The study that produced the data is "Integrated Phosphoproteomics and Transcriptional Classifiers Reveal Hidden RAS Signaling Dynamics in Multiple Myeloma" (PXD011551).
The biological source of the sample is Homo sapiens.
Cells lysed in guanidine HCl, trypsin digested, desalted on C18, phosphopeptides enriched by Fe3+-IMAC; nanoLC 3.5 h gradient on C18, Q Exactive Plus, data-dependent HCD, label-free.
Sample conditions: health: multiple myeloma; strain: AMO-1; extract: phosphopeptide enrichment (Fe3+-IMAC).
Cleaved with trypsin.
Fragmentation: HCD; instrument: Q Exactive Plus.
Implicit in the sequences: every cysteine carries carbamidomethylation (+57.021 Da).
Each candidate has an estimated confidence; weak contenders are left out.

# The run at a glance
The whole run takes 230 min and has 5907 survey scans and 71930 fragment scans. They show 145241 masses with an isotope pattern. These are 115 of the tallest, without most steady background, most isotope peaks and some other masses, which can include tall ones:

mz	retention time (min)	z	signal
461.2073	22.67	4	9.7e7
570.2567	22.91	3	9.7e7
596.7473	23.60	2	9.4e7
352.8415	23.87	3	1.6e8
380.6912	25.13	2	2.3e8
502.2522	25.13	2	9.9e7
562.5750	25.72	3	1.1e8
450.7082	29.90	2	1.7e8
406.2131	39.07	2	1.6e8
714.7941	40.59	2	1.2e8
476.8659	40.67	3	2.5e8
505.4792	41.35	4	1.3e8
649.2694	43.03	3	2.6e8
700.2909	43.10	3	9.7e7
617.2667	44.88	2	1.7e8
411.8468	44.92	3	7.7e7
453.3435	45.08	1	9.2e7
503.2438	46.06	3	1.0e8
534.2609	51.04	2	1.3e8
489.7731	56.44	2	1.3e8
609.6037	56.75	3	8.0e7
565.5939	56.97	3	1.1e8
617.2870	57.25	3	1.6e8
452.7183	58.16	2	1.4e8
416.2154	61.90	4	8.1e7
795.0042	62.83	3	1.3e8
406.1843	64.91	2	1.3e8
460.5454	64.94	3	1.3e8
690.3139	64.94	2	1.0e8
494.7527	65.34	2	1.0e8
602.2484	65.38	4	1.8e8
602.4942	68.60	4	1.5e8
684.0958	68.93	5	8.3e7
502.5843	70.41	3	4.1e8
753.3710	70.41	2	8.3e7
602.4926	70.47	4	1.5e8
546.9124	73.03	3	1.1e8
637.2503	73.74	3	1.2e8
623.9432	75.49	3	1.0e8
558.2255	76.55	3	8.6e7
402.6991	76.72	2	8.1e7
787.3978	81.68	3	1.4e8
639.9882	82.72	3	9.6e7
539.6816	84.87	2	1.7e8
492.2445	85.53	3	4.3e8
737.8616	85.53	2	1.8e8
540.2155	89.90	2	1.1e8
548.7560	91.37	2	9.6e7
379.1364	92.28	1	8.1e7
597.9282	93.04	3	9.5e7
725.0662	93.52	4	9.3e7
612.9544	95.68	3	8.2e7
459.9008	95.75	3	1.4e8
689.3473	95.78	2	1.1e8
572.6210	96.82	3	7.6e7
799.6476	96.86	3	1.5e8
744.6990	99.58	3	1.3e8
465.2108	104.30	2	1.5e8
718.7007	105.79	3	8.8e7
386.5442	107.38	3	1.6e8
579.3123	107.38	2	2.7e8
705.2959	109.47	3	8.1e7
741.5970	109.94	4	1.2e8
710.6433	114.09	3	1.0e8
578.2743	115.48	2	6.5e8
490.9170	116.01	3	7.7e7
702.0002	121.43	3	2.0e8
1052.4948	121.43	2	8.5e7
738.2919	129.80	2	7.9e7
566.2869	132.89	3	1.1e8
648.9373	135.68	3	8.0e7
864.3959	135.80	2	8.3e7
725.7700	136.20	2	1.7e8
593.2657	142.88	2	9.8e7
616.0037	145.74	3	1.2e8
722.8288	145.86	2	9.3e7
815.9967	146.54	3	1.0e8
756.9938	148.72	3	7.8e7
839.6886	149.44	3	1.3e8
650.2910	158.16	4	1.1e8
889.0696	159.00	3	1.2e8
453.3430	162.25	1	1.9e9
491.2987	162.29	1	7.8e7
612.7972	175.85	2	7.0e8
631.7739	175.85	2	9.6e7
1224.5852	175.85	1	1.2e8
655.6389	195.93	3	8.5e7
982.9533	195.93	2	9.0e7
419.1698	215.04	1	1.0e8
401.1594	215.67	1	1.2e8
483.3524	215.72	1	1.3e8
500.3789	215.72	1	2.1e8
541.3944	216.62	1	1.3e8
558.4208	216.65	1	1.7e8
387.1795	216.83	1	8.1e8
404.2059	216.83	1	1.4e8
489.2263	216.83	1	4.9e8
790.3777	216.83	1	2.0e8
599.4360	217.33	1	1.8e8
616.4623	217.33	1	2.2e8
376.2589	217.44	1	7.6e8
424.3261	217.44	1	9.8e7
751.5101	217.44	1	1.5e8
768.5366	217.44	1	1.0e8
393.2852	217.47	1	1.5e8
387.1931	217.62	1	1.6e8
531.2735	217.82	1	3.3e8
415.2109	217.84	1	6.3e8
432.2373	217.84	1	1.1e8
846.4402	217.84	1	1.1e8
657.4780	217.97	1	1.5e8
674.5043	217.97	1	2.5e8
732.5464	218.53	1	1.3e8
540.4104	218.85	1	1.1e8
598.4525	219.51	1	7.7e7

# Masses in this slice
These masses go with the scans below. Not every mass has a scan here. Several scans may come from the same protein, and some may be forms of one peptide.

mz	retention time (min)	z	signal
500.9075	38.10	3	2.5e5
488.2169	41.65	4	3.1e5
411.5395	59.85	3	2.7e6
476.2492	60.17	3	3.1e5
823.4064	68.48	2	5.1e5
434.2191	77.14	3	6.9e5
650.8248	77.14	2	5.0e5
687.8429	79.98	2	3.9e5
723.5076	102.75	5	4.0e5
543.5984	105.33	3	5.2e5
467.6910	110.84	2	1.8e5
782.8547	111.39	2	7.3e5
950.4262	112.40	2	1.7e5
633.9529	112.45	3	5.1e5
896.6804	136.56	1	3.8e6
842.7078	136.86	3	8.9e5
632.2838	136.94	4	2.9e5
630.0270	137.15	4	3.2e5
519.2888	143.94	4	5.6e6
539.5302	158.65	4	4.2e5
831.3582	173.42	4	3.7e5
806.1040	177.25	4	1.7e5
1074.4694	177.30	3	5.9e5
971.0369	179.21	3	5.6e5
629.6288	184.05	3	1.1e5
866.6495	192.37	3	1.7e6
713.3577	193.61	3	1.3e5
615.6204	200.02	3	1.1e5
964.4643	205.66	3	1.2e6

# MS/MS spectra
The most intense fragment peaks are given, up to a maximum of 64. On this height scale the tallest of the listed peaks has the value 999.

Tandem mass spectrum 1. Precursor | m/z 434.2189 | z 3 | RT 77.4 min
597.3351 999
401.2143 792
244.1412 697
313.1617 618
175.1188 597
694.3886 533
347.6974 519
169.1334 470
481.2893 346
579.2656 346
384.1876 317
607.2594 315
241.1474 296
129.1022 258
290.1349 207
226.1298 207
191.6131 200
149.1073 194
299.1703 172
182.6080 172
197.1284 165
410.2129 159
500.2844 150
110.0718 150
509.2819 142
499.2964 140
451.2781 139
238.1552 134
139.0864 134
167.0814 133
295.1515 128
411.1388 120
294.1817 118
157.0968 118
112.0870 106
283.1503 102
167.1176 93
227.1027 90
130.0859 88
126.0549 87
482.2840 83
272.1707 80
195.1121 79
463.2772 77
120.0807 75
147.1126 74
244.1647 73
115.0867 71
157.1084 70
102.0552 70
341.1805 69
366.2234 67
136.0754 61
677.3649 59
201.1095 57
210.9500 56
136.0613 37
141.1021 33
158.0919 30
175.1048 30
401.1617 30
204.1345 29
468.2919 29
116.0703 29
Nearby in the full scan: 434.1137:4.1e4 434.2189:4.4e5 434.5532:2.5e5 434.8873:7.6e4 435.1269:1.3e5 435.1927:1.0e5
Peaks accounted for: 175.1188 [y(1)], 401.2143 [y(3)], 201.1095 [y(3)(2+)], 500.2844 [y(4)], 597.3351 [y(5)], 299.1703 [y(5)(2+)], 694.3886 [y(6)], 347.6974 [y(6)(2+)], 244.1412 [b(2)], 411.1388 [b(3)], 607.2594 [b(5)], 157.1084 [y(1)-18], 158.0919 [y(1)-17], 384.1876 [y(3)-17], 677.3649 [y(6)-17], 226.1298 [b(2)-18], 313.1617 [b(3)-98], 410.2129 [b(4)-98], 509.2819 [b(5)-98], 579.2656 [a(5)], 167.1176 [internal PP-28], 169.1334 [internal PV-28], 195.1121 [internal PP], 197.1284 [internal PV], 227.1027 [internal PE], 294.1817 [internal PVP], 102.0552 [imm(E)], 112.0870 [imm(R-17)]
Assignment: RSS(+79.97)PVPPVPER (fairly high, 85%); alternatively RS(+79.97)SPVPPVPER (very low, 10%)

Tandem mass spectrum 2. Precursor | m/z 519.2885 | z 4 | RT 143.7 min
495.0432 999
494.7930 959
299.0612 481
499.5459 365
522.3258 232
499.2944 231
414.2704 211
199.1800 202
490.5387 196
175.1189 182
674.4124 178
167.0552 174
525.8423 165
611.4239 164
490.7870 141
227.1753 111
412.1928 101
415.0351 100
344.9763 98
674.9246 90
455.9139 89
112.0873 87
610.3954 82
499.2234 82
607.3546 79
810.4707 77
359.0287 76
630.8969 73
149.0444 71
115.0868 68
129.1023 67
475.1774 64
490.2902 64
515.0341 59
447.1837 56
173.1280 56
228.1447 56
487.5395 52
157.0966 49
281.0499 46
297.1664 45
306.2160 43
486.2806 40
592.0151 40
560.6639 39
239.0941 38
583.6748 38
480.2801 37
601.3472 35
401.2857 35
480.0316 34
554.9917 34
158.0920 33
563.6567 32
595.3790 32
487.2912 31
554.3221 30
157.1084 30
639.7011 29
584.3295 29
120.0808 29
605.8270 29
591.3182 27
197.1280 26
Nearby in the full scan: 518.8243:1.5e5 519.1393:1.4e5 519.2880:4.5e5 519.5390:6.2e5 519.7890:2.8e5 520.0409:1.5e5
Peaks accounted for: 175.1189 [y(1)], 401.2857 [y(3)], 611.4239 [y(5)], 306.2160 [y(5)(2+)], 525.8423 [y(9)(2+)], 522.3258 [y(14)(3+)], 560.6639 [y(15)(3+)], 228.1447 [b(2)], 157.1084 [y(1)-18], 158.0920 [y(1)-17], 595.3790 [y(10)-17(2+)], 630.8969 [y(11)-17(2+)], 674.4124 [y(12)-17(2+)], 297.1664 [b(3)-98], 412.1928 [b(4)-98], 499.2234 [b(5)-98], 494.7930 [parent-98(4+)], 515.0341 [parent-17(4+)], 112.0873 [imm(R-17)], 495.0432 [parent-98(4+) iso1]
Assignment: RAS(+79.97)DSLSARPSVRPLLLR (medium, 80%); alternatively RASDS(+79.97)LSARPSVRPLLLR (very low, 5%); alternatively another sequence or form (very low, 15%)

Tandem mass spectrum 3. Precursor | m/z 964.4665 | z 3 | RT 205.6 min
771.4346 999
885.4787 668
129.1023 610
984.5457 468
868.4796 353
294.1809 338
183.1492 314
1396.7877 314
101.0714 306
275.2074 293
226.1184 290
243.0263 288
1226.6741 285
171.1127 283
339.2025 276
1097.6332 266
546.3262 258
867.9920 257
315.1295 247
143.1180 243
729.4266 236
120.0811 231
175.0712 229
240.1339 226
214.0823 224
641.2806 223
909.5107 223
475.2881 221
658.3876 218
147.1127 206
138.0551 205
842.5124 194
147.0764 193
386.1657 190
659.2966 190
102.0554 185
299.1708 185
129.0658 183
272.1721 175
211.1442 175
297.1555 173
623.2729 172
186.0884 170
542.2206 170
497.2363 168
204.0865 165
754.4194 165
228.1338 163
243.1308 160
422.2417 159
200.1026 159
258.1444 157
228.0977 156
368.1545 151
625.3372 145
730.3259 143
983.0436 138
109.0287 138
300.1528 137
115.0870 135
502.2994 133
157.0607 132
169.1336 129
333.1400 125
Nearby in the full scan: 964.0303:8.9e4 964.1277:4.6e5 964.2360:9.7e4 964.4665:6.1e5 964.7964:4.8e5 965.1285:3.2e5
Peaks accounted for: 147.1127 [y(1)], 275.2074 [y(2)], 475.2881 [y(4)], 546.3262 [y(5)], 771.4346 [y(7)], 885.4787 [y(8)], 984.5457 [y(9)], 1097.6332 [y(10)], 1226.6741 [y(11)], 1396.7877 [y(13)], 867.9920 [y(16)(2+)], 175.0712 [b(2)], 333.1400 [b(4)], 129.1023 [y(1)-18], 909.5107 [y(17)-98(2+)], 983.0436 [y(18)-98(2+)], 157.0607 [b(2)-18], 214.0823 [b(3)-18], 315.1295 [b(4)-18], 386.1657 [b(5)-18], 659.2966 [b(8)-98], 147.0764 [a(2)], 143.1180 [internal VA-28], 171.1127 [internal VA], 183.1492 [internal PL-28], 186.0884 [internal QG], 200.1026 [internal QA], 211.1442 [internal PL], 226.1184 [internal PQ], 240.1339 [internal EK-18], 258.1444 [internal EK], 297.1555 [internal PQA], 299.1708 [internal LQG], 300.1528 [internal GLE], 339.2025 [internal PLQ], 497.2363 [internal PQAAE], 101.0714 [imm(Q)], 102.0554 [imm(E)], 120.0811 [imm(F)]
Assignment: SSGTASS(+79.97)VAFT(+79.97)PLQGLEIVNPQAAEKK at M+1 (medium, 70%); alternatively SSGTAS(+79.97)SVAFT(+79.97)PLQGLEIVNPQAAEKK at M+1 (very low, 25%)

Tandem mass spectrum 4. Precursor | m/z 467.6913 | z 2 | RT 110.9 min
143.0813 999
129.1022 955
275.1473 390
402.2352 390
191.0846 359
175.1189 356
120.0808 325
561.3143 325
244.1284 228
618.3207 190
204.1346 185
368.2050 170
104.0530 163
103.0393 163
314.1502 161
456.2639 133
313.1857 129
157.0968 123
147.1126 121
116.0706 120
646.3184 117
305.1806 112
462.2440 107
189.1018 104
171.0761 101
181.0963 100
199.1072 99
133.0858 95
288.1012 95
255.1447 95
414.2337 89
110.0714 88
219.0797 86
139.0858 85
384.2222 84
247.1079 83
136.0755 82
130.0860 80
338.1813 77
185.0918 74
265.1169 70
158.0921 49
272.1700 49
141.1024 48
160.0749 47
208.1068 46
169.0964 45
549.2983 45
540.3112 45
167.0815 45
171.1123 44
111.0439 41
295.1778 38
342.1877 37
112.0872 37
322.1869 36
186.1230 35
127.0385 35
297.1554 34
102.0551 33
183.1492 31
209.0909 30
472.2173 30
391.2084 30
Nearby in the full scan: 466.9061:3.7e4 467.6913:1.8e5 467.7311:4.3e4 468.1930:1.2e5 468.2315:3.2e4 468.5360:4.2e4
Peaks accounted for: 147.1126 [y(1)], 204.1346 [y(2)], 305.1806 [y(3)], 402.2352 [y(4)], 549.2983 [y(5)], 219.0797 [b(2)], 129.1022 [y(1)-18], 130.0860 [y(1)-17], 186.1230 [y(2)-18], 384.2222 [y(4)-18], 618.3207 [y(6)-98], 288.1012 [b(3)-98], 191.0846 [a(2)], 104.0530 [imm(M)], 120.0808 [imm(F)]
Assignment: SMS(+79.97)FPTGK (fairly high, 95%)

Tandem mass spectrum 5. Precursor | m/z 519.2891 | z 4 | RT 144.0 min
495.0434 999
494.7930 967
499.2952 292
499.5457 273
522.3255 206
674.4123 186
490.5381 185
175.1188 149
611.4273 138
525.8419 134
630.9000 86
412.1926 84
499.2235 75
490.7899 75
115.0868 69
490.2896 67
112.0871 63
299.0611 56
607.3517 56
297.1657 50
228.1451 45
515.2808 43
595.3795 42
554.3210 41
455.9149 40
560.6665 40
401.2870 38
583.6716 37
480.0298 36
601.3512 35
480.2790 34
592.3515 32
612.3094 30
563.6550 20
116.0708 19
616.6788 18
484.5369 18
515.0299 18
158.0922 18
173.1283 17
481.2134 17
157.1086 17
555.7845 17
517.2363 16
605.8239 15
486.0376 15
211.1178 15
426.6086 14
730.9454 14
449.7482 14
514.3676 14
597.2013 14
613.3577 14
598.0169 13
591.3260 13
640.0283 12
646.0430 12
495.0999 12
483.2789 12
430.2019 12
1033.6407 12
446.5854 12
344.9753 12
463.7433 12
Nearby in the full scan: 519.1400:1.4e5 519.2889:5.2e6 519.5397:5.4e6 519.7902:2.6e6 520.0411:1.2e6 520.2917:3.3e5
Peaks accounted for: 175.1188 [y(1)], 401.2870 [y(3)], 514.3676 [y(4)], 611.4273 [y(5)], 525.8419 [y(9)(2+)], 426.6086 [y(11)(3+)], 522.3255 [y(14)(3+)], 560.6665 [y(15)(3+)], 228.1451 [b(2)], 597.2013 [b(5)], 157.1086 [y(1)-18], 158.0922 [y(1)-17], 1033.6407 [y(9)-17], 595.3795 [y(10)-17(2+)], 630.9000 [y(11)-17(2+)], 674.4123 [y(12)-17(2+)], 211.1178 [b(2)-17], 297.1657 [b(3)-98], 412.1926 [b(4)-98], 499.2235 [b(5)-98], 612.3094 [b(6)-98], 463.7433 [b(9)-98(2+)], 555.7845 [b(11)-98(2+)], 494.7930 [parent-98(4+)], 515.0299 [parent-17(4+)], 112.0871 [imm(R-17)], 495.0434 [parent-98(4+) iso1], 515.2808 [parent-17(4+) iso1]
Assignment: RAS(+79.97)DSLSARPSVRPLLLR (low, 60%); alternatively RASDS(+79.97)LSARPSVRPLLLR (very low, 25%); alternatively RASDSLS(+79.97)ARPSVRPLLLR (very low, 10%)

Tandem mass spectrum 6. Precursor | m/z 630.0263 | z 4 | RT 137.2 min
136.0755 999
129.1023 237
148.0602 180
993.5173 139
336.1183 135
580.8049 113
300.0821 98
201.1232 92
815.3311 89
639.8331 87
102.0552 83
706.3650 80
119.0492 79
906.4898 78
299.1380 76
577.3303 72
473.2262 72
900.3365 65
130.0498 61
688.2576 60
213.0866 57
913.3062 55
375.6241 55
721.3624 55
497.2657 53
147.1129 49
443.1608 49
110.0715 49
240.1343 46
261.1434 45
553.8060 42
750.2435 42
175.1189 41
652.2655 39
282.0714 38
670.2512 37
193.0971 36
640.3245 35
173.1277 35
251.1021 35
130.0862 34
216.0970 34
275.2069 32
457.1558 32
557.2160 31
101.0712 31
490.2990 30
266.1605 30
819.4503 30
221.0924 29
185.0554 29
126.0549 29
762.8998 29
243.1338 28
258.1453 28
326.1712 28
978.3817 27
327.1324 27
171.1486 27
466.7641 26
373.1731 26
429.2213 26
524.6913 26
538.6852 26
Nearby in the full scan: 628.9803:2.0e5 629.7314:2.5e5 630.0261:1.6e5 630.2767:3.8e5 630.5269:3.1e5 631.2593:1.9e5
Peaks accounted for: 147.1129 [y(1)], 275.2069 [y(2)], 490.2990 [y(4)], 577.3303 [y(5)], 706.3650 [y(6)], 819.4503 [y(7)], 906.4898 [y(8)], 993.5173 [y(9)], 497.2657 [y(9)(2+)], 553.8060 [y(10)(2+)], 639.8331 [y(12)(2+)], 721.3624 [y(13)(2+)], 266.1605 [b(2)], 750.2435 [b(6)], 375.6241 [b(6)(2+)], 913.3062 [b(7)], 457.1558 [b(7)(2+)], 538.6852 [b(8)(2+)], 129.1023 [y(1)-18], 130.0862 [y(1)-17], 652.2655 [b(6)-98], 815.3311 [b(7)-98], 978.3817 [b(8)-98], 173.1277 [internal IS-28], 193.0971 [internal YG-28], 201.1232 [internal IS], 216.0970 [internal SQ], 221.0924 [internal YG], 243.1338 [internal LE], 299.1380 [internal YY-28], 327.1324 [internal YY], 336.1183 [internal YGD], 373.1731 [internal GDIS], 101.0712 [imm(Q)], 102.0552 [imm(E)], 110.0715 [imm(H)], 136.0755 [imm(Y)]
Assignment: KHS(+79.97)SDDYYYGDISSLESSQKK (low, 55%); alternatively KHSS(+79.97)DDYYYGDISSLESSQKK (low, 40%)

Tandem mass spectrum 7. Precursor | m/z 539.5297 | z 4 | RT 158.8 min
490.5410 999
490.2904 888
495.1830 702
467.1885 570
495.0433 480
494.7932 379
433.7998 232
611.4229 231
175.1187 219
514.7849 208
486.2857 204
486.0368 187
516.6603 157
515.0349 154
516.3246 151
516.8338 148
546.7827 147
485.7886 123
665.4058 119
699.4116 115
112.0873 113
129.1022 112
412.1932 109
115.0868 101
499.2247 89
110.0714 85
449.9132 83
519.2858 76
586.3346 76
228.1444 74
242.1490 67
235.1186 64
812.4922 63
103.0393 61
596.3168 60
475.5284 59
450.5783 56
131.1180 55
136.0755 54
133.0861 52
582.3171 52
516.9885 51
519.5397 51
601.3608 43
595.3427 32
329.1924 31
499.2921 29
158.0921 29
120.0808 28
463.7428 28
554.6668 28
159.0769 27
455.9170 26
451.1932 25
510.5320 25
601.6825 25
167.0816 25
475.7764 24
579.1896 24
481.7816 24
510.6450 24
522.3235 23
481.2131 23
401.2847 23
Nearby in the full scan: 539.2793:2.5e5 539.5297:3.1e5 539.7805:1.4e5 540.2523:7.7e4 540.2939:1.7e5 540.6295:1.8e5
Peaks accounted for: 175.1187 [y(1)], 401.2847 [y(3)], 611.4229 [y(5)], 433.7998 [y(7)(2+)], 228.1444 [b(2)], 158.0921 [y(1)-17], 516.8338 [y(9)-98(2+)], 412.1932 [b(4)-98], 499.2247 [b(5)-98], 579.1896 [b(5)-18], 463.7428 [b(9)-98(2+)], 514.7849 [parent-98(4+)], 112.0873 [imm(R-17)], 515.0349 [parent-98(4+) iso1]
Assignment: RAS(+79.97)DSLSARPS(+79.97)VRPLLLR at M+1 (medium, 80%); alternatively RASDS(+79.97)LSARPS(+79.97)VRPLLLR at M+1 (very low, 5%); alternatively another sequence or form (very low, 15%)

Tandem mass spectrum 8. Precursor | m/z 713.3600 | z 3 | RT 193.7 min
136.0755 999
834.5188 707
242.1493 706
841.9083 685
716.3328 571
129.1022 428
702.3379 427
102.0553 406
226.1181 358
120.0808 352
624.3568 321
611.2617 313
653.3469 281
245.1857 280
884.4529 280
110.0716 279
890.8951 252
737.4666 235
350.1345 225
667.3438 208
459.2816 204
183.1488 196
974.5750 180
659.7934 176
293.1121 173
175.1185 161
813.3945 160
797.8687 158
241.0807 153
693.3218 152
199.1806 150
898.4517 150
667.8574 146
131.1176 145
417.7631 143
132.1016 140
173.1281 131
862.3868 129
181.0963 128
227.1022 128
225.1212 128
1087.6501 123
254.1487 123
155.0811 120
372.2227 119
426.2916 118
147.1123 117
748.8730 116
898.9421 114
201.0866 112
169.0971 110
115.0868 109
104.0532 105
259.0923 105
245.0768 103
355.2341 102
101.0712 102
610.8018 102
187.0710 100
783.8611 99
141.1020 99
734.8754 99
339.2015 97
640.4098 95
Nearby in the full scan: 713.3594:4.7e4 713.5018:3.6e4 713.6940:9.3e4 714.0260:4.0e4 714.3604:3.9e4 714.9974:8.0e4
Peaks accounted for: 132.1016 [y(1)], 245.1857 [y(2)], 426.2916 [b(3)], 611.2617 [b(10)(2+)], 659.7934 [b(11)(2+)], 716.3328 [b(12)(2+)], 797.8687 [b(13)(2+)], 862.3868 [b(14)(2+)], 890.8951 [b(15)(2+)], 624.3568 [b(5)-98], 610.8018 [b(11)-98(2+)], 667.3438 [b(12)-98(2+)], 748.8730 [b(13)-98(2+)], 813.3945 [b(14)-98(2+)], 841.9083 [b(15)-98(2+)], 898.4517 [b(16)-98(2+)], 350.1345 [internal YEG], 102.0553 [imm(E)], 136.0755 [imm(Y)]
Assignment: LRRES(+79.97)PESEGPIYEGLIL (medium, 80%); alternatively LRRESPES(+79.97)EGPIYEGLIL (very low, 15%)

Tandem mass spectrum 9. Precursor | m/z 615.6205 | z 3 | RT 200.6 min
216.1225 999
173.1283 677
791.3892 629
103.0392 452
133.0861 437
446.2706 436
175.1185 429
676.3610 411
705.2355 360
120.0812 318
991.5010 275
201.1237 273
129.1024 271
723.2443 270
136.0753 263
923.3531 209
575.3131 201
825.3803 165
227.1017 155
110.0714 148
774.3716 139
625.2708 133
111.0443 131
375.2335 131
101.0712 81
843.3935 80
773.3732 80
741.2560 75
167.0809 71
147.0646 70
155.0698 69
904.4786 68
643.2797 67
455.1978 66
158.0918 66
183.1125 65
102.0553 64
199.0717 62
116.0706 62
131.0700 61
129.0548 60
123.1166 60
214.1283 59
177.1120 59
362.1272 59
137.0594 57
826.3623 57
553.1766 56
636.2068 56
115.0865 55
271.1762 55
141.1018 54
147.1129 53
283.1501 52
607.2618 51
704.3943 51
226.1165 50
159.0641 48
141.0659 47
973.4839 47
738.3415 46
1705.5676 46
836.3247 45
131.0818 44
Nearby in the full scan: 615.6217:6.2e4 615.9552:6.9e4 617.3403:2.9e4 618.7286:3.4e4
Peaks accounted for: 175.1185 [y(1)], 375.2335 [y(3)], 446.2706 [y(4)], 575.3131 [y(5)], 676.3610 [y(6)], 791.3892 [y(7)], 904.4786 [y(8)], 991.5010 [y(9)], 214.1283 [b(2)], 553.1766 [b(5)], 741.2560 [b(7)], 158.0918 [y(1)-17], 271.1762 [y(2)-17], 773.3732 [y(7)-18], 973.4839 [y(9)-18], 283.1501 [b(3)-98], 455.1978 [b(5)-98], 636.2068 [b(6)-18], 643.2797 [b(7)-98], 723.2443 [b(7)-18], 362.1272 [b(7)-18(2+)], 836.3247 [b(8)-18], 843.3935 [b(9)-98], 923.3531 [b(9)-18], 102.0553 [imm(E)]
Assignment: RGS(+79.97)GDTSISIDTEASIR (high, 99%)

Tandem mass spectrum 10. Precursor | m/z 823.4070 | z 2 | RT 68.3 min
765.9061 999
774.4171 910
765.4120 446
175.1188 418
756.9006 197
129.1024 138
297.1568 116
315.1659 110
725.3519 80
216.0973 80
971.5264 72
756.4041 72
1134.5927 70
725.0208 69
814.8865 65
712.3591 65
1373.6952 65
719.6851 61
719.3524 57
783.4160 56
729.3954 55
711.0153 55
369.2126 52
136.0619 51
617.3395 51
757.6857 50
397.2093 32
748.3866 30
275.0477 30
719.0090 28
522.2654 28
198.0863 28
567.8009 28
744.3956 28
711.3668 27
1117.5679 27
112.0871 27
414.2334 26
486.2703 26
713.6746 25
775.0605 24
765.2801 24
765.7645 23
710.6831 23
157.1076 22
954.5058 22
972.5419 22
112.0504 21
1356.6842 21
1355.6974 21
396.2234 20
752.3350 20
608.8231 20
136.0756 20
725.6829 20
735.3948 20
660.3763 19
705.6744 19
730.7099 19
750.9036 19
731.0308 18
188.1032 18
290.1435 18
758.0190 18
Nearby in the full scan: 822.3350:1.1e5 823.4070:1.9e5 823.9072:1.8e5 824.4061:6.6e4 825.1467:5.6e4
Peaks accounted for: 175.1188 [y(1)], 290.1435 [y(2)], 660.3763 [y(5)], 216.0973 [b(2)], 315.1659 [b(3)], 414.2334 [b(4)], 157.1076 [y(1)-18], 729.3954 [y(6)-98], 971.5264 [y(9)-98], 486.2703 [y(9)-98(2+)], 1134.5927 [y(10)-98], 567.8009 [y(10)-98(2+)], 617.3395 [y(11)-98(2+)], 198.0863 [b(2)-18], 297.1568 [b(3)-18], 396.2234 [b(4)-18], 397.2093 [b(4)-17], 188.1032 [a(2)], 774.4171 [parent-98(2+)], 814.8865 [parent-17(2+)], 112.0871 [imm(R-17)], 136.0756 [imm(Y)]
Assignment: QSVVYGGKS(+79.97)TIRDR (fairly high, 90%); alternatively QSVVYGGKST(+79.97)IRDR (very low, 5%)

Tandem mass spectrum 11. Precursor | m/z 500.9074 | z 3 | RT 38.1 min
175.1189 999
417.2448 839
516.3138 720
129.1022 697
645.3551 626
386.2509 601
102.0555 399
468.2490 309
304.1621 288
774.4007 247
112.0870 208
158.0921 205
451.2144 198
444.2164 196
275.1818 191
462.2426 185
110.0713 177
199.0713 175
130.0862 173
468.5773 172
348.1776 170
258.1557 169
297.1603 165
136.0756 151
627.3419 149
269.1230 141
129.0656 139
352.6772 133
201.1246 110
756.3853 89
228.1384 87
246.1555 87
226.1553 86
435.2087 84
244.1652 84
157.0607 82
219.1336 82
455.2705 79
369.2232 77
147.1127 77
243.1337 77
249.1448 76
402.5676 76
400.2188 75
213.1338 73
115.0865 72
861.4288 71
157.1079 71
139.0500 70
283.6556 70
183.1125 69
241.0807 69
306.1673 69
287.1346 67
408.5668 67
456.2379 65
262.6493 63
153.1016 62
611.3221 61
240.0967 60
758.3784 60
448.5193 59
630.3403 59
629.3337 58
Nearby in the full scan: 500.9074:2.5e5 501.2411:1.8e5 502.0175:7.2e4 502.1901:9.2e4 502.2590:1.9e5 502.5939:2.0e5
Peaks accounted for: 175.1189 [y(1)], 304.1621 [y(2)], 417.2448 [y(3)], 516.3138 [y(4)], 645.3551 [y(5)], 774.4007 [y(6)], 861.4288 [y(7)], 258.1557 [b(2)], 386.2509 [b(3)], 157.1079 [y(1)-18], 158.0921 [y(1)-17], 287.1346 [y(2)-17], 400.2188 [y(3)-17], 627.3419 [y(5)-18], 756.3853 [y(6)-18], 369.2232 [b(3)-17], 455.2705 [b(4)-98], 228.1384 [b(4)-98(2+)], 629.3337 [b(6)-98], 758.3784 [b(7)-98], 444.2164 [b(8)-98(2+)], 468.2490 [parent-98(3+)], 243.1337 [internal LE], 102.0555 [imm(E)], 112.0870 [imm(R-17)]
Assignment: RTKS(+79.97)SSEEVLER (medium, 80%); alternatively RTKSS(+79.97)SEEVLER (very low, 15%)

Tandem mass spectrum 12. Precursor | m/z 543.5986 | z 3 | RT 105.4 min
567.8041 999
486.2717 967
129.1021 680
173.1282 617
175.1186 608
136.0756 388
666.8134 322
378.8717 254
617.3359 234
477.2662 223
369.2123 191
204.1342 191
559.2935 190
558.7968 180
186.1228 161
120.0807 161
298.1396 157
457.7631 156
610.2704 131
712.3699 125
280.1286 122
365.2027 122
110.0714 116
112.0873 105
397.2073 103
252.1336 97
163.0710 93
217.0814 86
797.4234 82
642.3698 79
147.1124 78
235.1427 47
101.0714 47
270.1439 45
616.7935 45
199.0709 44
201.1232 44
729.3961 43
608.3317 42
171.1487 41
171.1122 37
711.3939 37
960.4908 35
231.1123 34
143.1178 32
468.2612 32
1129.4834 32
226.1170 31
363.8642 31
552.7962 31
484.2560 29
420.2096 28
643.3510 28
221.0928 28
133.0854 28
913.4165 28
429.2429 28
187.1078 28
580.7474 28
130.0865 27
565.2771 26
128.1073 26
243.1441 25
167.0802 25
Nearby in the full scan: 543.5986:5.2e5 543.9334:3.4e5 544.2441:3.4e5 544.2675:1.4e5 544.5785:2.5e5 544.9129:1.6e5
Compared with scan 10, this peptide measures about 17.03 Da lighter. The peaks in common include that scan's y(1). Shifted by that mass: scan 10's b(2) to 199.0709, b(3) to 298.1396, b(4) to 397.2073.
Peaks accounted for: 175.1186 [y(1)], 616.7935 [y(10)(2+)], 199.0709 [b(2)], 298.1396 [b(3)], 397.2073 [b(4)], 642.3698 [y(5)-18], 643.3510 [y(5)-17], 729.3961 [y(6)-98], 365.2027 [y(6)-98(2+)], 457.7631 [y(8)-98(2+)], 486.2717 [y(9)-98(2+)], 567.8041 [y(10)-98(2+)], 617.3359 [y(11)-98(2+)], 280.1286 [b(3)-18], 270.1439 [a(3)], 369.2123 [a(4)], 186.1228 [internal GK], 187.1078 [internal SV], 221.0928 [internal YG], 243.1441 [internal GGK], 101.0714 [imm(Q)], 112.0873 [imm(R-17)], 136.0756 [imm(Y)]
Assignment: (-17.03)-QSVVYGGKS(+79.97)TIRDR (medium, 70%); alternatively (-17.03)-QSVVYGGKST(+79.97)IRDR (very low, 25%)

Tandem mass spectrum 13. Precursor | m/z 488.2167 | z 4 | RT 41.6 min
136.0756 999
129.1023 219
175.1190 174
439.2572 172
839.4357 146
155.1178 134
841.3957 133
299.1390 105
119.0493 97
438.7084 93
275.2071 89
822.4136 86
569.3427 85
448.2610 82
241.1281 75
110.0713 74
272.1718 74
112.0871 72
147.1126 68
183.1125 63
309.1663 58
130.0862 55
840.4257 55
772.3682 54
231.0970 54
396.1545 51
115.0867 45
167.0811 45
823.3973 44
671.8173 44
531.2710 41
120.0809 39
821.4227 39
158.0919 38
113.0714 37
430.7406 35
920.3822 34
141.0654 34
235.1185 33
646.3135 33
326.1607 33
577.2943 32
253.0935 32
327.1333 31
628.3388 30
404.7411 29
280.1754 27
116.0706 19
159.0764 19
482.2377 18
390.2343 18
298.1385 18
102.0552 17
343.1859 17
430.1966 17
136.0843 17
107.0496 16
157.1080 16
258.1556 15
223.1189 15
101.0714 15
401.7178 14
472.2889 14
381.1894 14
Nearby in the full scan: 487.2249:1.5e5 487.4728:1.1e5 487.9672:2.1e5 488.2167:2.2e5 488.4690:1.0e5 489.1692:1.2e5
Peaks accounted for: 147.1126 [y(1)], 275.2071 [y(2)], 390.2343 [y(3)], 628.3388 [y(5)], 671.8173 [y(11)(2+)], 327.1333 [b(2)], 129.1023 [y(1)-18], 130.0862 [y(1)-17], 396.1545 [b(3)-98], 299.1390 [a(2)], 381.1894 [internal HDK], 482.2377 [internal KTHD], 101.0714 [imm(Q)], 110.0713 [imm(H)], 136.0756 [imm(Y)]
Assignment: YYS(+79.97)IDDNQNKTHDKK at M+1 (fairly high, 95%)

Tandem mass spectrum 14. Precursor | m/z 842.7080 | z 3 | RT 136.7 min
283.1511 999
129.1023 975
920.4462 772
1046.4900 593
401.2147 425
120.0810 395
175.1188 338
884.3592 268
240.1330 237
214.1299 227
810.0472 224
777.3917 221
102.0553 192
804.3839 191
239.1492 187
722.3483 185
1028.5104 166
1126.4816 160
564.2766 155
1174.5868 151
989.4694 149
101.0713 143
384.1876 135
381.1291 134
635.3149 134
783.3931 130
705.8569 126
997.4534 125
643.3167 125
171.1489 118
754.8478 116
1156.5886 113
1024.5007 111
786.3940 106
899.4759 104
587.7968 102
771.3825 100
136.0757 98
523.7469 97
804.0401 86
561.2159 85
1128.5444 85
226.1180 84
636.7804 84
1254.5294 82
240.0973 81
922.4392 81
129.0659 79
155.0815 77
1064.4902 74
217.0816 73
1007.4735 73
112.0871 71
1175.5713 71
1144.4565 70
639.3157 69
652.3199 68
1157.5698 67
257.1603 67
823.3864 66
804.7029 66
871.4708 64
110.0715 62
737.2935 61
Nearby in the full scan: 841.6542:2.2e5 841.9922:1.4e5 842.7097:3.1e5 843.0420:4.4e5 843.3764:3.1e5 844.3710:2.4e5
Peaks accounted for: 175.1188 [y(1)], 401.2147 [y(3)], 564.2766 [y(4)], 635.3149 [y(5)], 722.3483 [y(6)], 823.3864 [y(7)], 920.4462 [y(8)], 1144.4565 [y(10)], 636.7804 [y(11)(2+)], 214.1299 [b(2)], 381.1291 [b(3)], 737.2935 [b(7)], 884.3592 [b(8)], 997.4534 [b(9)], 1126.4816 [b(10)], 1254.5294 [b(11)], 384.1876 [y(3)-17], 989.4694 [y(9)-98], 1046.4900 [y(10)-98], 523.7469 [y(10)-98(2+)], 1174.5868 [y(11)-98], 587.7968 [y(11)-98(2+)], 1024.5007 [y(19)-98(2+)], 1064.4902 [y(19)-18(2+)], 283.1511 [b(3)-98], 561.2159 [b(5)-18], 639.3157 [b(7)-98], 786.3940 [b(8)-98], 899.4759 [b(9)-98], 1028.5104 [b(10)-98], 1156.5886 [b(11)-98], 754.8478 [b(14)-98(2+)], 810.0472 [parent-98(3+)], 257.1603 [internal QK], 101.0713 [imm(Q)], 102.0553 [imm(E)], 112.0871 [imm(R-17)], 120.0810 [imm(F)], 136.0757 [imm(Y)]
Assignment: RGS(+79.97)PTTGFIEQKGS(+79.97)PTSAYPER (high, 99%)

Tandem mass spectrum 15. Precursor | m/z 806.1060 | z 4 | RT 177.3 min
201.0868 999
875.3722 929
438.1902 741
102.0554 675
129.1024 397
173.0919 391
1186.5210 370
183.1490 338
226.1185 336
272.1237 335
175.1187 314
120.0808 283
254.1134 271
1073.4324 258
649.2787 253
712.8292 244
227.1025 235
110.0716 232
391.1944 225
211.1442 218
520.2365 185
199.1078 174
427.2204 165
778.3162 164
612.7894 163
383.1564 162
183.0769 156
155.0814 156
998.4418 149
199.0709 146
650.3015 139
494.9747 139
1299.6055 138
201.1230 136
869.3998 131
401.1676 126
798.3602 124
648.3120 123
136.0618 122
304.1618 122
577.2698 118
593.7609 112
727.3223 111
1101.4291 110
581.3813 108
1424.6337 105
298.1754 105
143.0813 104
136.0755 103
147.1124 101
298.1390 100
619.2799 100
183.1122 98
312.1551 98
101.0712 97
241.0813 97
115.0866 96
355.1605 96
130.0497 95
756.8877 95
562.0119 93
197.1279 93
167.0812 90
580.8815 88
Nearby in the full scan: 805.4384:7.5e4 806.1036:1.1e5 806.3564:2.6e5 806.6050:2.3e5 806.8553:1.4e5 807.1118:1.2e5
Peaks accounted for: 175.1187 [y(1)], 304.1618 [y(2)], 391.1944 [y(3)], 520.2365 [y(4)], 649.2787 [y(5)], 778.3162 [y(6)], 875.3722 [y(7)], 438.1902 [y(7)(2+)], 201.0868 [b(2)], 272.1237 [b(3)], 401.1676 [b(4)], 712.8292 [b(13)(2+)], 1073.4324 [y(9)-98], 1186.5210 [y(10)-98], 593.7609 [y(10)-98(2+)], 1299.6055 [y(11)-98], 650.3015 [y(11)-98(2+)], 183.0769 [b(2)-18], 254.1134 [b(3)-18], 383.1564 [b(4)-18], 102.0554 [a(1)], 173.0919 [a(2)], 115.0866 [internal AA-28], 143.0813 [internal AA], 183.1122 [internal LS-18], 183.1490 [internal PL-28], 199.1078 [internal EP-28], 201.1230 [internal LS], 211.1442 [internal PL], 227.1025 [internal EP], 298.1390 [internal AEP], 298.1754 [internal PLS], 427.2204 [internal EPLS], 727.3223 [internal PKEDQE], 101.0712 [imm(Q)]
Assignment: EAAEPLSEPKEDQEAAELLS(+79.97)EPEEESER (high, 99%)

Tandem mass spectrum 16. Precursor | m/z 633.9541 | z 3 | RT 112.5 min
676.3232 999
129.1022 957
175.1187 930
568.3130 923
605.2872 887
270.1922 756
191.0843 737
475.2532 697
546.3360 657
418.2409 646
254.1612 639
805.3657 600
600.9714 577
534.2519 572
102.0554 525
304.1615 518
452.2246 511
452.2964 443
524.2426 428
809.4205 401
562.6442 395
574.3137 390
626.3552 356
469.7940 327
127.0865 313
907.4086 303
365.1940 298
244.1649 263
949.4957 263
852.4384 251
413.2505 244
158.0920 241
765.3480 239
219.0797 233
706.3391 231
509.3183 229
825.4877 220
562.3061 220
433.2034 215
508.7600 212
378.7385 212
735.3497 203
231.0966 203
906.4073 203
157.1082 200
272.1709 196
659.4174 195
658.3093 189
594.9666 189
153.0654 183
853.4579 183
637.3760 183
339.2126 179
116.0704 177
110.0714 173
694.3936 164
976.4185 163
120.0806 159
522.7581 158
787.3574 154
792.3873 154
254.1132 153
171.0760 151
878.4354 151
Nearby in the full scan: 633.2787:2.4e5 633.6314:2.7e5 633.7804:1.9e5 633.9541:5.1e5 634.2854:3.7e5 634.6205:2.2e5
Peaks accounted for: 175.1187 [y(1)], 304.1615 [y(2)], 433.2034 [y(3)], 534.2519 [y(4)], 605.2872 [y(5)], 676.3232 [y(6)], 805.3657 [y(7)], 906.4073 [y(8)], 270.1922 [b(2)], 735.3497 [b(6)], 907.4086 [b(8)], 157.1082 [y(1)-18], 158.0920 [y(1)-17], 658.3093 [y(6)-18], 787.3574 [y(7)-18], 127.0865 [b(2)-17(2+)], 339.2126 [b(3)-98], 452.2964 [b(4)-98], 509.3183 [b(5)-98], 637.3760 [b(6)-98], 694.3936 [b(7)-98], 809.4205 [b(8)-98], 976.4185 [b(9)-18], 102.0554 [imm(E)]
Assignment: RLS(+79.97)LGQGDSTEAATEER (high, 99%)

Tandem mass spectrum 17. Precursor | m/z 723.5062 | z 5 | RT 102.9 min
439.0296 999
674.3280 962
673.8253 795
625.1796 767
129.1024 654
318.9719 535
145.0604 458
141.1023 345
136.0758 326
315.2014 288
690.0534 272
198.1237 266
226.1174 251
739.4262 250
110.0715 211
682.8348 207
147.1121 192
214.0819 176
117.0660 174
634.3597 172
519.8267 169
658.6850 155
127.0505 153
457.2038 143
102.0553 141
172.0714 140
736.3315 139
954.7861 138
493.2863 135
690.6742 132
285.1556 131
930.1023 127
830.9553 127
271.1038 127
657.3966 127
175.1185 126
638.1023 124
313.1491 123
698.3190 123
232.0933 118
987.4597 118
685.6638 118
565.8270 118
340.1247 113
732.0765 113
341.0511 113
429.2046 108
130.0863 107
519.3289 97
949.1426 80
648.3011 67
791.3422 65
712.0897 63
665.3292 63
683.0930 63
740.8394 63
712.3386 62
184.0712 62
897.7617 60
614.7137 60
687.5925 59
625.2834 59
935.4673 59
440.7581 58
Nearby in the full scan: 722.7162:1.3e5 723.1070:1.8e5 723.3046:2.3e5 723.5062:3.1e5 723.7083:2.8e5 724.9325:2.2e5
Peaks accounted for: no assignments
Assignment: no confident match

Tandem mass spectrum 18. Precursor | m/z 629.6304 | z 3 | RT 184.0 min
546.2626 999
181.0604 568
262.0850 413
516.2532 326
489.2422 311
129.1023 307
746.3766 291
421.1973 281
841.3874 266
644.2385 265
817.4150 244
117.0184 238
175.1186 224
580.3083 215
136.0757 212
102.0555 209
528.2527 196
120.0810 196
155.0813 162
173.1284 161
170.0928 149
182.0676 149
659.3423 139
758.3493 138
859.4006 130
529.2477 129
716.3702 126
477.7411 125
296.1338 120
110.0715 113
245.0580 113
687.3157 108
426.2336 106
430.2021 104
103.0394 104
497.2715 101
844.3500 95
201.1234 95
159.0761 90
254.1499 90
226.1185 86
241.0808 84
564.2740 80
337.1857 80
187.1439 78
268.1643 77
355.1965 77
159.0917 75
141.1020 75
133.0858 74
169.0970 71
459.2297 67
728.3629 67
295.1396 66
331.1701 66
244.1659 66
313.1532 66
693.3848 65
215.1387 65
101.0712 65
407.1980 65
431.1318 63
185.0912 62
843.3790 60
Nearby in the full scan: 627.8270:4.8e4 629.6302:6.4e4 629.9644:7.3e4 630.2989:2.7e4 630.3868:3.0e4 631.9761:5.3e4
Peaks accounted for: 175.1186 [y(1)], 644.2385 [y(6)], 844.3500 [y(8)], 262.0850 [b(2)], 529.2477 [b(5)], 687.3157 [b(7)], 758.3493 [b(8)], 859.4006 [b(9)], 331.1701 [y(3)-98], 489.2422 [y(5)-98], 546.2626 [y(6)-98], 659.3423 [y(7)-98], 746.3766 [y(8)-98], 817.4150 [y(9)-98], 245.0580 [b(2)-17], 295.1396 [b(3)-64], 841.3874 [b(9)-18], 268.1643 [internal PGL], 355.1965 [internal PGLS], 426.2336 [internal PGLSA], 497.2715 [internal PGLSAA]
Assignment: NM(+15.99)PGLSAATLASLGGTSS(+79.97)R (low, 50%); alternatively NM(+15.99)PGLSAATLASLGGTS(+79.97)SR (low, 45%); alternatively NM(+15.99)PGLSAATLASLGGT(+79.97)SSR (very low, 5%)

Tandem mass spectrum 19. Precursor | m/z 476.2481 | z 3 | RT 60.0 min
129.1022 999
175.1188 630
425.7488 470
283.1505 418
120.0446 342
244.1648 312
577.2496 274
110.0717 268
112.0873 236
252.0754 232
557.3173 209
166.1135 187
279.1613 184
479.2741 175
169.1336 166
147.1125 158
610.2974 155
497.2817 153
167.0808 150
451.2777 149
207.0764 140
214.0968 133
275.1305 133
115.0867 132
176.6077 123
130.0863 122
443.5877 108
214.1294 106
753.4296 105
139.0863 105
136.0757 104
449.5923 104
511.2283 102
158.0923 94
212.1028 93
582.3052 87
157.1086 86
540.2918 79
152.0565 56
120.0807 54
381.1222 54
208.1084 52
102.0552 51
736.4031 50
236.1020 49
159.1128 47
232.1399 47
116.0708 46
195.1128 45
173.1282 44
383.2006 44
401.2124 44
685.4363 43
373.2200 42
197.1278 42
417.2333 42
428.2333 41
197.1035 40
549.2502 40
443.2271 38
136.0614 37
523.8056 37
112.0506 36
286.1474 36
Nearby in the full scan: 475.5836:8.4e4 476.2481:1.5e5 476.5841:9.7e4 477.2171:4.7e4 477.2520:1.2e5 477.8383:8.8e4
Peaks accounted for: 175.1188 [y(1)], 166.1135 [y(2)(2+)], 557.3173 [y(4)], 279.1613 [y(4)(2+)], 753.4296 [y(6)], 425.7488 [y(7)(2+)], 523.8056 [y(9)(2+)], 214.1294 [b(2)], 577.2496 [b(5)], 157.1086 [y(1)-18], 158.0923 [y(1)-17], 540.2918 [y(4)-17], 736.4031 [y(6)-17], 417.2333 [y(7)-17(2+)], 197.1035 [b(2)-17], 283.1505 [b(3)-98], 479.2741 [b(5)-98], 549.2502 [a(5)], 443.5877 [parent-98(3+)], 383.2006 [internal PER], 102.0552 [imm(E)], 112.0873 [imm(R-17)]
Assignment: RGS(+79.97)PVPPVPERR (high, 99%)

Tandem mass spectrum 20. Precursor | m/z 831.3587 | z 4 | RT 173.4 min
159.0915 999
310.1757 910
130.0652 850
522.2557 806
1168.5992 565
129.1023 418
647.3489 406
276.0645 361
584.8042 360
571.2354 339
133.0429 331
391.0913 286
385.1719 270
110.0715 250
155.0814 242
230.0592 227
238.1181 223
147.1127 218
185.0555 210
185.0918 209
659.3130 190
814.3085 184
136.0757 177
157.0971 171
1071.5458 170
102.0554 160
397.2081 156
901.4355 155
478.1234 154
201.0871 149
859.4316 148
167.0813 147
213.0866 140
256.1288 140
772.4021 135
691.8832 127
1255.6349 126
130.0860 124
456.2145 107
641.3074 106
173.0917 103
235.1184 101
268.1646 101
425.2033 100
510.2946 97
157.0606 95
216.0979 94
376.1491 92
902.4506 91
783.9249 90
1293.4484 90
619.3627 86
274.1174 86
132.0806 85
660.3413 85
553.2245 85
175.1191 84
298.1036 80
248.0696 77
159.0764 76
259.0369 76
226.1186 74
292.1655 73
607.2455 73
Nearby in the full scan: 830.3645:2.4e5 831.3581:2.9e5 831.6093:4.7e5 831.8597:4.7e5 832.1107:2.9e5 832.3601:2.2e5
Peaks accounted for: 147.1127 [y(1)], 310.1757 [y(2)], 425.2033 [y(3)], 522.2557 [y(4)], 659.3130 [y(5)], 772.4021 [y(6)], 901.4355 [y(7)], 1071.5458 [y(9)], 1168.5992 [y(10)], 584.8042 [y(10)(2+)], 1255.6349 [y(11)], 276.0645 [b(2)], 391.0913 [b(3)], 478.1234 [b(4)], 129.1023 [y(1)-18], 130.0860 [y(1)-17], 292.1655 [y(2)-18], 641.3074 [y(5)-18], 814.3085 [b(7)-98], 1293.4484 [b(11)-18], 607.2455 [b(11)-98(2+)], 133.0429 [a(1)], 248.0696 [a(2)], 155.0814 [internal PG], 157.0971 [internal SP-28], 159.0764 [internal SA], 167.0813 [internal SP-18], 173.0917 [internal AE-28], 185.0918 [internal SP], 201.0871 [internal AE], 213.0866 [internal PD], 216.0979 [internal NT], 235.1184 [internal HP], 238.1181 [internal PSA-18], 256.1288 [internal PSA], 268.1646 [internal PGL], 274.1174 [internal WS], 376.1491 [internal PDY], 385.1719 [internal PSAE], 397.2081 [internal PGLE], 510.2946 [internal PGLEL], 571.2354 [internal PSAEAD], 647.3489 [internal PGLELH], 102.0554 [imm(E)], 110.0715 [imm(H)], 136.0757 [imm(Y)], 159.0915 [imm(W)]
Assignment: CDDSPRT(+79.97)PSNTPSAEADWSPGLELHPDYK (medium, 70%); alternatively CDDS(+79.97)PRTPSNTPSAEADWSPGLELHPDYK (very low, 10%); alternatively CDDSPRTPSNT(+79.97)PSAEADWSPGLELHPDYK (very low, 10%); alternatively CDDSPRTPS(+79.97)NTPSAEADWSPGLELHPDYK (very low, 10%)

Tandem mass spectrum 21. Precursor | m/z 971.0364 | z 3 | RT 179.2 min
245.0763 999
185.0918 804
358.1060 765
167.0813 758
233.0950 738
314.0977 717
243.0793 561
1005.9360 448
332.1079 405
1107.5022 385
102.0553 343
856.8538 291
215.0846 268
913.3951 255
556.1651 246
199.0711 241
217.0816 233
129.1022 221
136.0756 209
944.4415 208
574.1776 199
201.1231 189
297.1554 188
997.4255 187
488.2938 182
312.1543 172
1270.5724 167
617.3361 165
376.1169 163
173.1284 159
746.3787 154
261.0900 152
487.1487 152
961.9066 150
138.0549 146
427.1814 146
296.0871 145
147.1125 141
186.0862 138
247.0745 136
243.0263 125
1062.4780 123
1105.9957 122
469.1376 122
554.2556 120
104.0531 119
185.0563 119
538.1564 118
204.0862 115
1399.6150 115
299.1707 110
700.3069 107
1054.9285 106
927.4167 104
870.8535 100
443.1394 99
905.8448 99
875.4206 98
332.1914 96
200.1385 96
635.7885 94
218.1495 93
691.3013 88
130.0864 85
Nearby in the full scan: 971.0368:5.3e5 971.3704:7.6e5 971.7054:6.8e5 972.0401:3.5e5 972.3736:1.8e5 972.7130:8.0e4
Peaks accounted for: 147.1125 [y(1)], 218.1495 [y(2)], 332.1914 [y(3)], 488.2938 [y(4)], 617.3361 [y(5)], 746.3787 [y(6)], 875.4206 [y(7)], 261.0900 [b(2)], 376.1169 [b(3)], 129.1022 [y(1)-18], 130.0864 [y(1)-17], 200.1385 [y(2)-18], 201.1231 [y(2)-17], 944.4415 [y(8)-98], 1107.5022 [y(9)-98], 554.2556 [y(9)-98(2+)], 1270.5724 [y(10)-98], 635.7885 [y(10)-98(2+)], 1399.6150 [y(11)-98], 700.3069 [y(11)-98(2+)], 905.8448 [y(14)-98(2+)], 1054.9285 [y(17)-98(2+)], 243.0793 [b(2)-18], 358.1060 [b(3)-18], 487.1487 [b(4)-18], 574.1776 [b(5)-18], 102.0553 [a(1)], 233.0950 [a(2)], 186.0862 [internal AN], 199.0711 [internal ES-18], 217.0816 [internal ES], 245.0763 [internal DE], 247.0745 [internal MD], 299.1707 [internal LAN], 314.0977 [internal DES-18], 332.1079 [internal DES], 104.0531 [imm(M)], 136.0756 [imm(Y)]
Assignment: EMDESLANLS(+79.97)EDEYYS(+79.97)EEERNAK (high, 99%)

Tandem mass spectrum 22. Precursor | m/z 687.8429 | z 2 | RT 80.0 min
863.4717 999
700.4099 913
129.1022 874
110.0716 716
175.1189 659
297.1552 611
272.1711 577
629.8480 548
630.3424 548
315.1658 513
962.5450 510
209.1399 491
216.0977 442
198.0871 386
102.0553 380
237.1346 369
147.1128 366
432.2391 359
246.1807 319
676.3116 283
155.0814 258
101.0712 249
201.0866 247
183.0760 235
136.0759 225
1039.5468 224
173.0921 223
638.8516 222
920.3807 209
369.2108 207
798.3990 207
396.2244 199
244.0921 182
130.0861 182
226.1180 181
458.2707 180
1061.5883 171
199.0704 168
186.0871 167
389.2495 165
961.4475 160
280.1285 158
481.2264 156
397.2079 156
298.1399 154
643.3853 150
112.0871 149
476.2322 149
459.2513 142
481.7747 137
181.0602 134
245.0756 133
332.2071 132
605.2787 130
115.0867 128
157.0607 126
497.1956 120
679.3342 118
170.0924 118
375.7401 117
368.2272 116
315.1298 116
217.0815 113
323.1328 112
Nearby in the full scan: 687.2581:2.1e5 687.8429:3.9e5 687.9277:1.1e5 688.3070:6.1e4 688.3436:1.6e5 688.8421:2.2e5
Against scan 10, this peptide measures about 271.13 Da lighter. Recurring here: that scan's b(2), b(3) and y(1). Shifted by that mass: that scan's y(5) to 389.2495 (y(3) here).
Peaks accounted for: 175.1189 [y(1)], 389.2495 [y(3)], 961.4475 [y(8)], 481.2264 [y(8)(2+)], 216.0977 [b(2)], 315.1658 [b(3)], 458.2707 [y(4)-98], 643.3853 [y(6)-98], 700.4099 [y(7)-98], 863.4717 [y(8)-98], 432.2391 [y(8)-98(2+)], 962.5450 [y(9)-98], 481.7747 [y(9)-98(2+)], 198.0871 [b(2)-18], 199.0704 [b(2)-17], 297.1552 [b(3)-18], 298.1399 [b(3)-17], 396.2244 [b(4)-18], 397.2079 [b(4)-17], 101.0712 [a(1)], 638.8516 [parent-98(2+)], 679.3342 [parent-17(2+)], 112.0871 [imm(R-17)], 136.0759 [imm(Y)]
Assignment: QSVVYGGKS(+79.97)TIR (high, 98%)

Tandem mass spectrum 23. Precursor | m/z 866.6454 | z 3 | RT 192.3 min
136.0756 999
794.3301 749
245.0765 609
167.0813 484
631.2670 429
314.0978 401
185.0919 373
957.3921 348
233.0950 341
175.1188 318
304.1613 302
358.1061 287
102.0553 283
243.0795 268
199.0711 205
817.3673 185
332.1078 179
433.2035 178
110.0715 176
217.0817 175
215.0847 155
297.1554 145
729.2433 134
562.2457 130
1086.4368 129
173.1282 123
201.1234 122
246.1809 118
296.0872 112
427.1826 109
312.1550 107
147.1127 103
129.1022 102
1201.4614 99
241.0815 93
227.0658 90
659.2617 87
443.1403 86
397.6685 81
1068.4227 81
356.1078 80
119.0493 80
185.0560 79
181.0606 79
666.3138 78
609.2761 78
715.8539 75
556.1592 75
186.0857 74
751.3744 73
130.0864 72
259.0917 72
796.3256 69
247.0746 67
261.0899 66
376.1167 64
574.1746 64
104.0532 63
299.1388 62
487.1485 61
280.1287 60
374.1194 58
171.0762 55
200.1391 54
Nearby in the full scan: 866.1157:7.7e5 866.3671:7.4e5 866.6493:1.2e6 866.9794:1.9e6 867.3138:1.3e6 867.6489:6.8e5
Compared with scan 21, the neutral mass is about 313.17 Da lighter. The peaks in common include that scan's b(2) and b(3). Moved by the same mass: scan 21's y(4) to 175.1188 (y(1) here), y(5) to 304.1613 (y(2) here), y(6) to 433.2035 (y(3) here), y(7) to 562.2457 (y(4) here).
Peaks accounted for: 175.1188 [y(1)], 304.1613 [y(2)], 433.2035 [y(3)], 562.2457 [y(4)], 729.2433 [y(5)], 261.0899 [b(2)], 376.1167 [b(3)], 631.2670 [y(5)-98], 794.3301 [y(6)-98], 397.6685 [y(6)-98(2+)], 957.3921 [y(7)-98], 1086.4368 [y(8)-98], 1201.4614 [y(9)-98], 243.0795 [b(2)-18], 358.1061 [b(3)-18], 487.1485 [b(4)-18], 574.1746 [b(5)-18], 102.0553 [a(1)], 233.0950 [a(2)], 173.1282 [internal SL-28], 186.0857 [internal AN], 199.0711 [internal ES-18], 201.1234 [internal SL], 217.0817 [internal ES], 227.0658 [internal DE-18], 241.0815 [internal EE-18], 245.0765 [internal DE], 247.0746 [internal MD], 259.0917 [internal EE], 314.0978 [internal DES-18], 332.1078 [internal DES], 356.1078 [internal EDE-18], 374.1194 [internal EDE], 104.0532 [imm(M)], 136.0756 [imm(Y)]
Assignment: EMDESLANLS(+79.97)EDEYYS(+79.97)EEER (medium, 75%); alternatively EMDES(+79.97)LANLSEDEYYS(+79.97)EEER (very low, 25%)

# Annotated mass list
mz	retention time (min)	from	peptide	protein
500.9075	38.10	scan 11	RTKS(+79.97)SSEEVLER (site uncertain)	SLC9A7
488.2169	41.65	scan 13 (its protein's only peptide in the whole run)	YYS(+79.97)IDDNQNKTHDKK at M+1	NCOA7 (rests on one peptide)
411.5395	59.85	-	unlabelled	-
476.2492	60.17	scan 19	RGS(+79.97)PVPPVPERR	FAM83H
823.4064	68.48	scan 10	QSVVYGGKS(+79.97)TIRDR (site uncertain)	PRPF31
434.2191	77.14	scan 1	RSS(+79.97)PVPPVPER (site uncertain)	FAM83H
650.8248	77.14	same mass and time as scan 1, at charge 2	RSS(+79.97)PVPPVPER (site uncertain)	FAM83H
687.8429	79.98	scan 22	QSVVYGGKS(+79.97)TIR	PRPF31
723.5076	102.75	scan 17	unlabelled	-
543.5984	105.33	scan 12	(-17.03)-QSVVYGGKS(+79.97)TIRDR (site uncertain)	PRPF31
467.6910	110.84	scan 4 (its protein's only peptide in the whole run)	SMS(+79.97)FPTGK	EXOSC10 (rests on one peptide)
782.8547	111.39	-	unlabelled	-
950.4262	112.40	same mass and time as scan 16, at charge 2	RLS(+79.97)LGQGDSTEAATEER	FAM83H
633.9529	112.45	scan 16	RLS(+79.97)LGQGDSTEAATEER	FAM83H
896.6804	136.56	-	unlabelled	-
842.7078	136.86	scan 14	RGS(+79.97)PTTGFIEQKGS(+79.97)PTSAYPER	FAM83H
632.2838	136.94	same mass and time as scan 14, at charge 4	RGS(+79.97)PTTGFIEQKGS(+79.97)PTSAYPER	FAM83H
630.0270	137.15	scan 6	KHS(+79.97)SDDYYYGDISSLESSQKK (site uncertain)	HMGXB4
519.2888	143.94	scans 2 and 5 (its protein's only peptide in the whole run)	RAS(+79.97)DSLSARPSVRPLLLR (site uncertain)	ATP11C (rests on one peptide)
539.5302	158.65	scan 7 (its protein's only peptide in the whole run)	RAS(+79.97)DSLSARPS(+79.97)VRPLLLR at M+1 (site uncertain)	ATP11C (rests on one peptide)
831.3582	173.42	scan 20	CDDSPRT(+79.97)PSNTPSAEADWSPGLELHPDYK (site uncertain)	SAMHD1
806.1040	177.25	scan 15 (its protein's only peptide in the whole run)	EAAEPLSEPKEDQEAAELLS(+79.97)EPEEESER	RNF213 (rests on one peptide)
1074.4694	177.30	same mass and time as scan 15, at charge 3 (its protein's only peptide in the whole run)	EAAEPLSEPKEDQEAAELLS(+79.97)EPEEESER	RNF213 (rests on one peptide)
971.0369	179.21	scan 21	EMDESLANLS(+79.97)EDEYYS(+79.97)EEERNAK	KDM1A
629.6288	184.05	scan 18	NM(+15.99)PGLSAATLASLGGTSS(+79.97)R (site uncertain)	LRRFIP1
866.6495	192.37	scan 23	EMDESLANLS(+79.97)EDEYYS(+79.97)EEER (site uncertain)	KDM1A
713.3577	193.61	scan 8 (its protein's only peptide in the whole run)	LRRES(+79.97)PESEGPIYEGLIL (site uncertain)	VPS35 (rests on one peptide)
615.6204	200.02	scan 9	RGS(+79.97)GDTSISIDTEASIR	LRRFIP1
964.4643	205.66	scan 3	SSGTASS(+79.97)VAFT(+79.97)PLQGLEIVNPQAAEKK at M+1 (site uncertain)	PRPF31

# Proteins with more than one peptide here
- Scans 1, 14, 16 and 19: 4 peptides of Protein FAM83H (FAM83H, Q6ZRV2). These scans cover residues 890-933 and 1001-1017 of its 1179 residues.
- Scans 3, 10, 12 and 22: 3 peptides of U4/U6 small nuclear ribonucleoprotein Prp31 (PRPF31, Q8WWY3). These scans cover residues 431-471 of its 499 residues.
- Scans 9 and 18: 2 peptides of Leucine-rich repeat flightless-interacting protein 1 (LRRFIP1, Q32MZ4). These scans cover residues 99-134 of its 808 residues.
- Scans 21 and 23: 2 peptides of Lysine-specific histone demethylase 1A (KDM1A, O60341). These scans cover residues 122-144 of its 852 residues.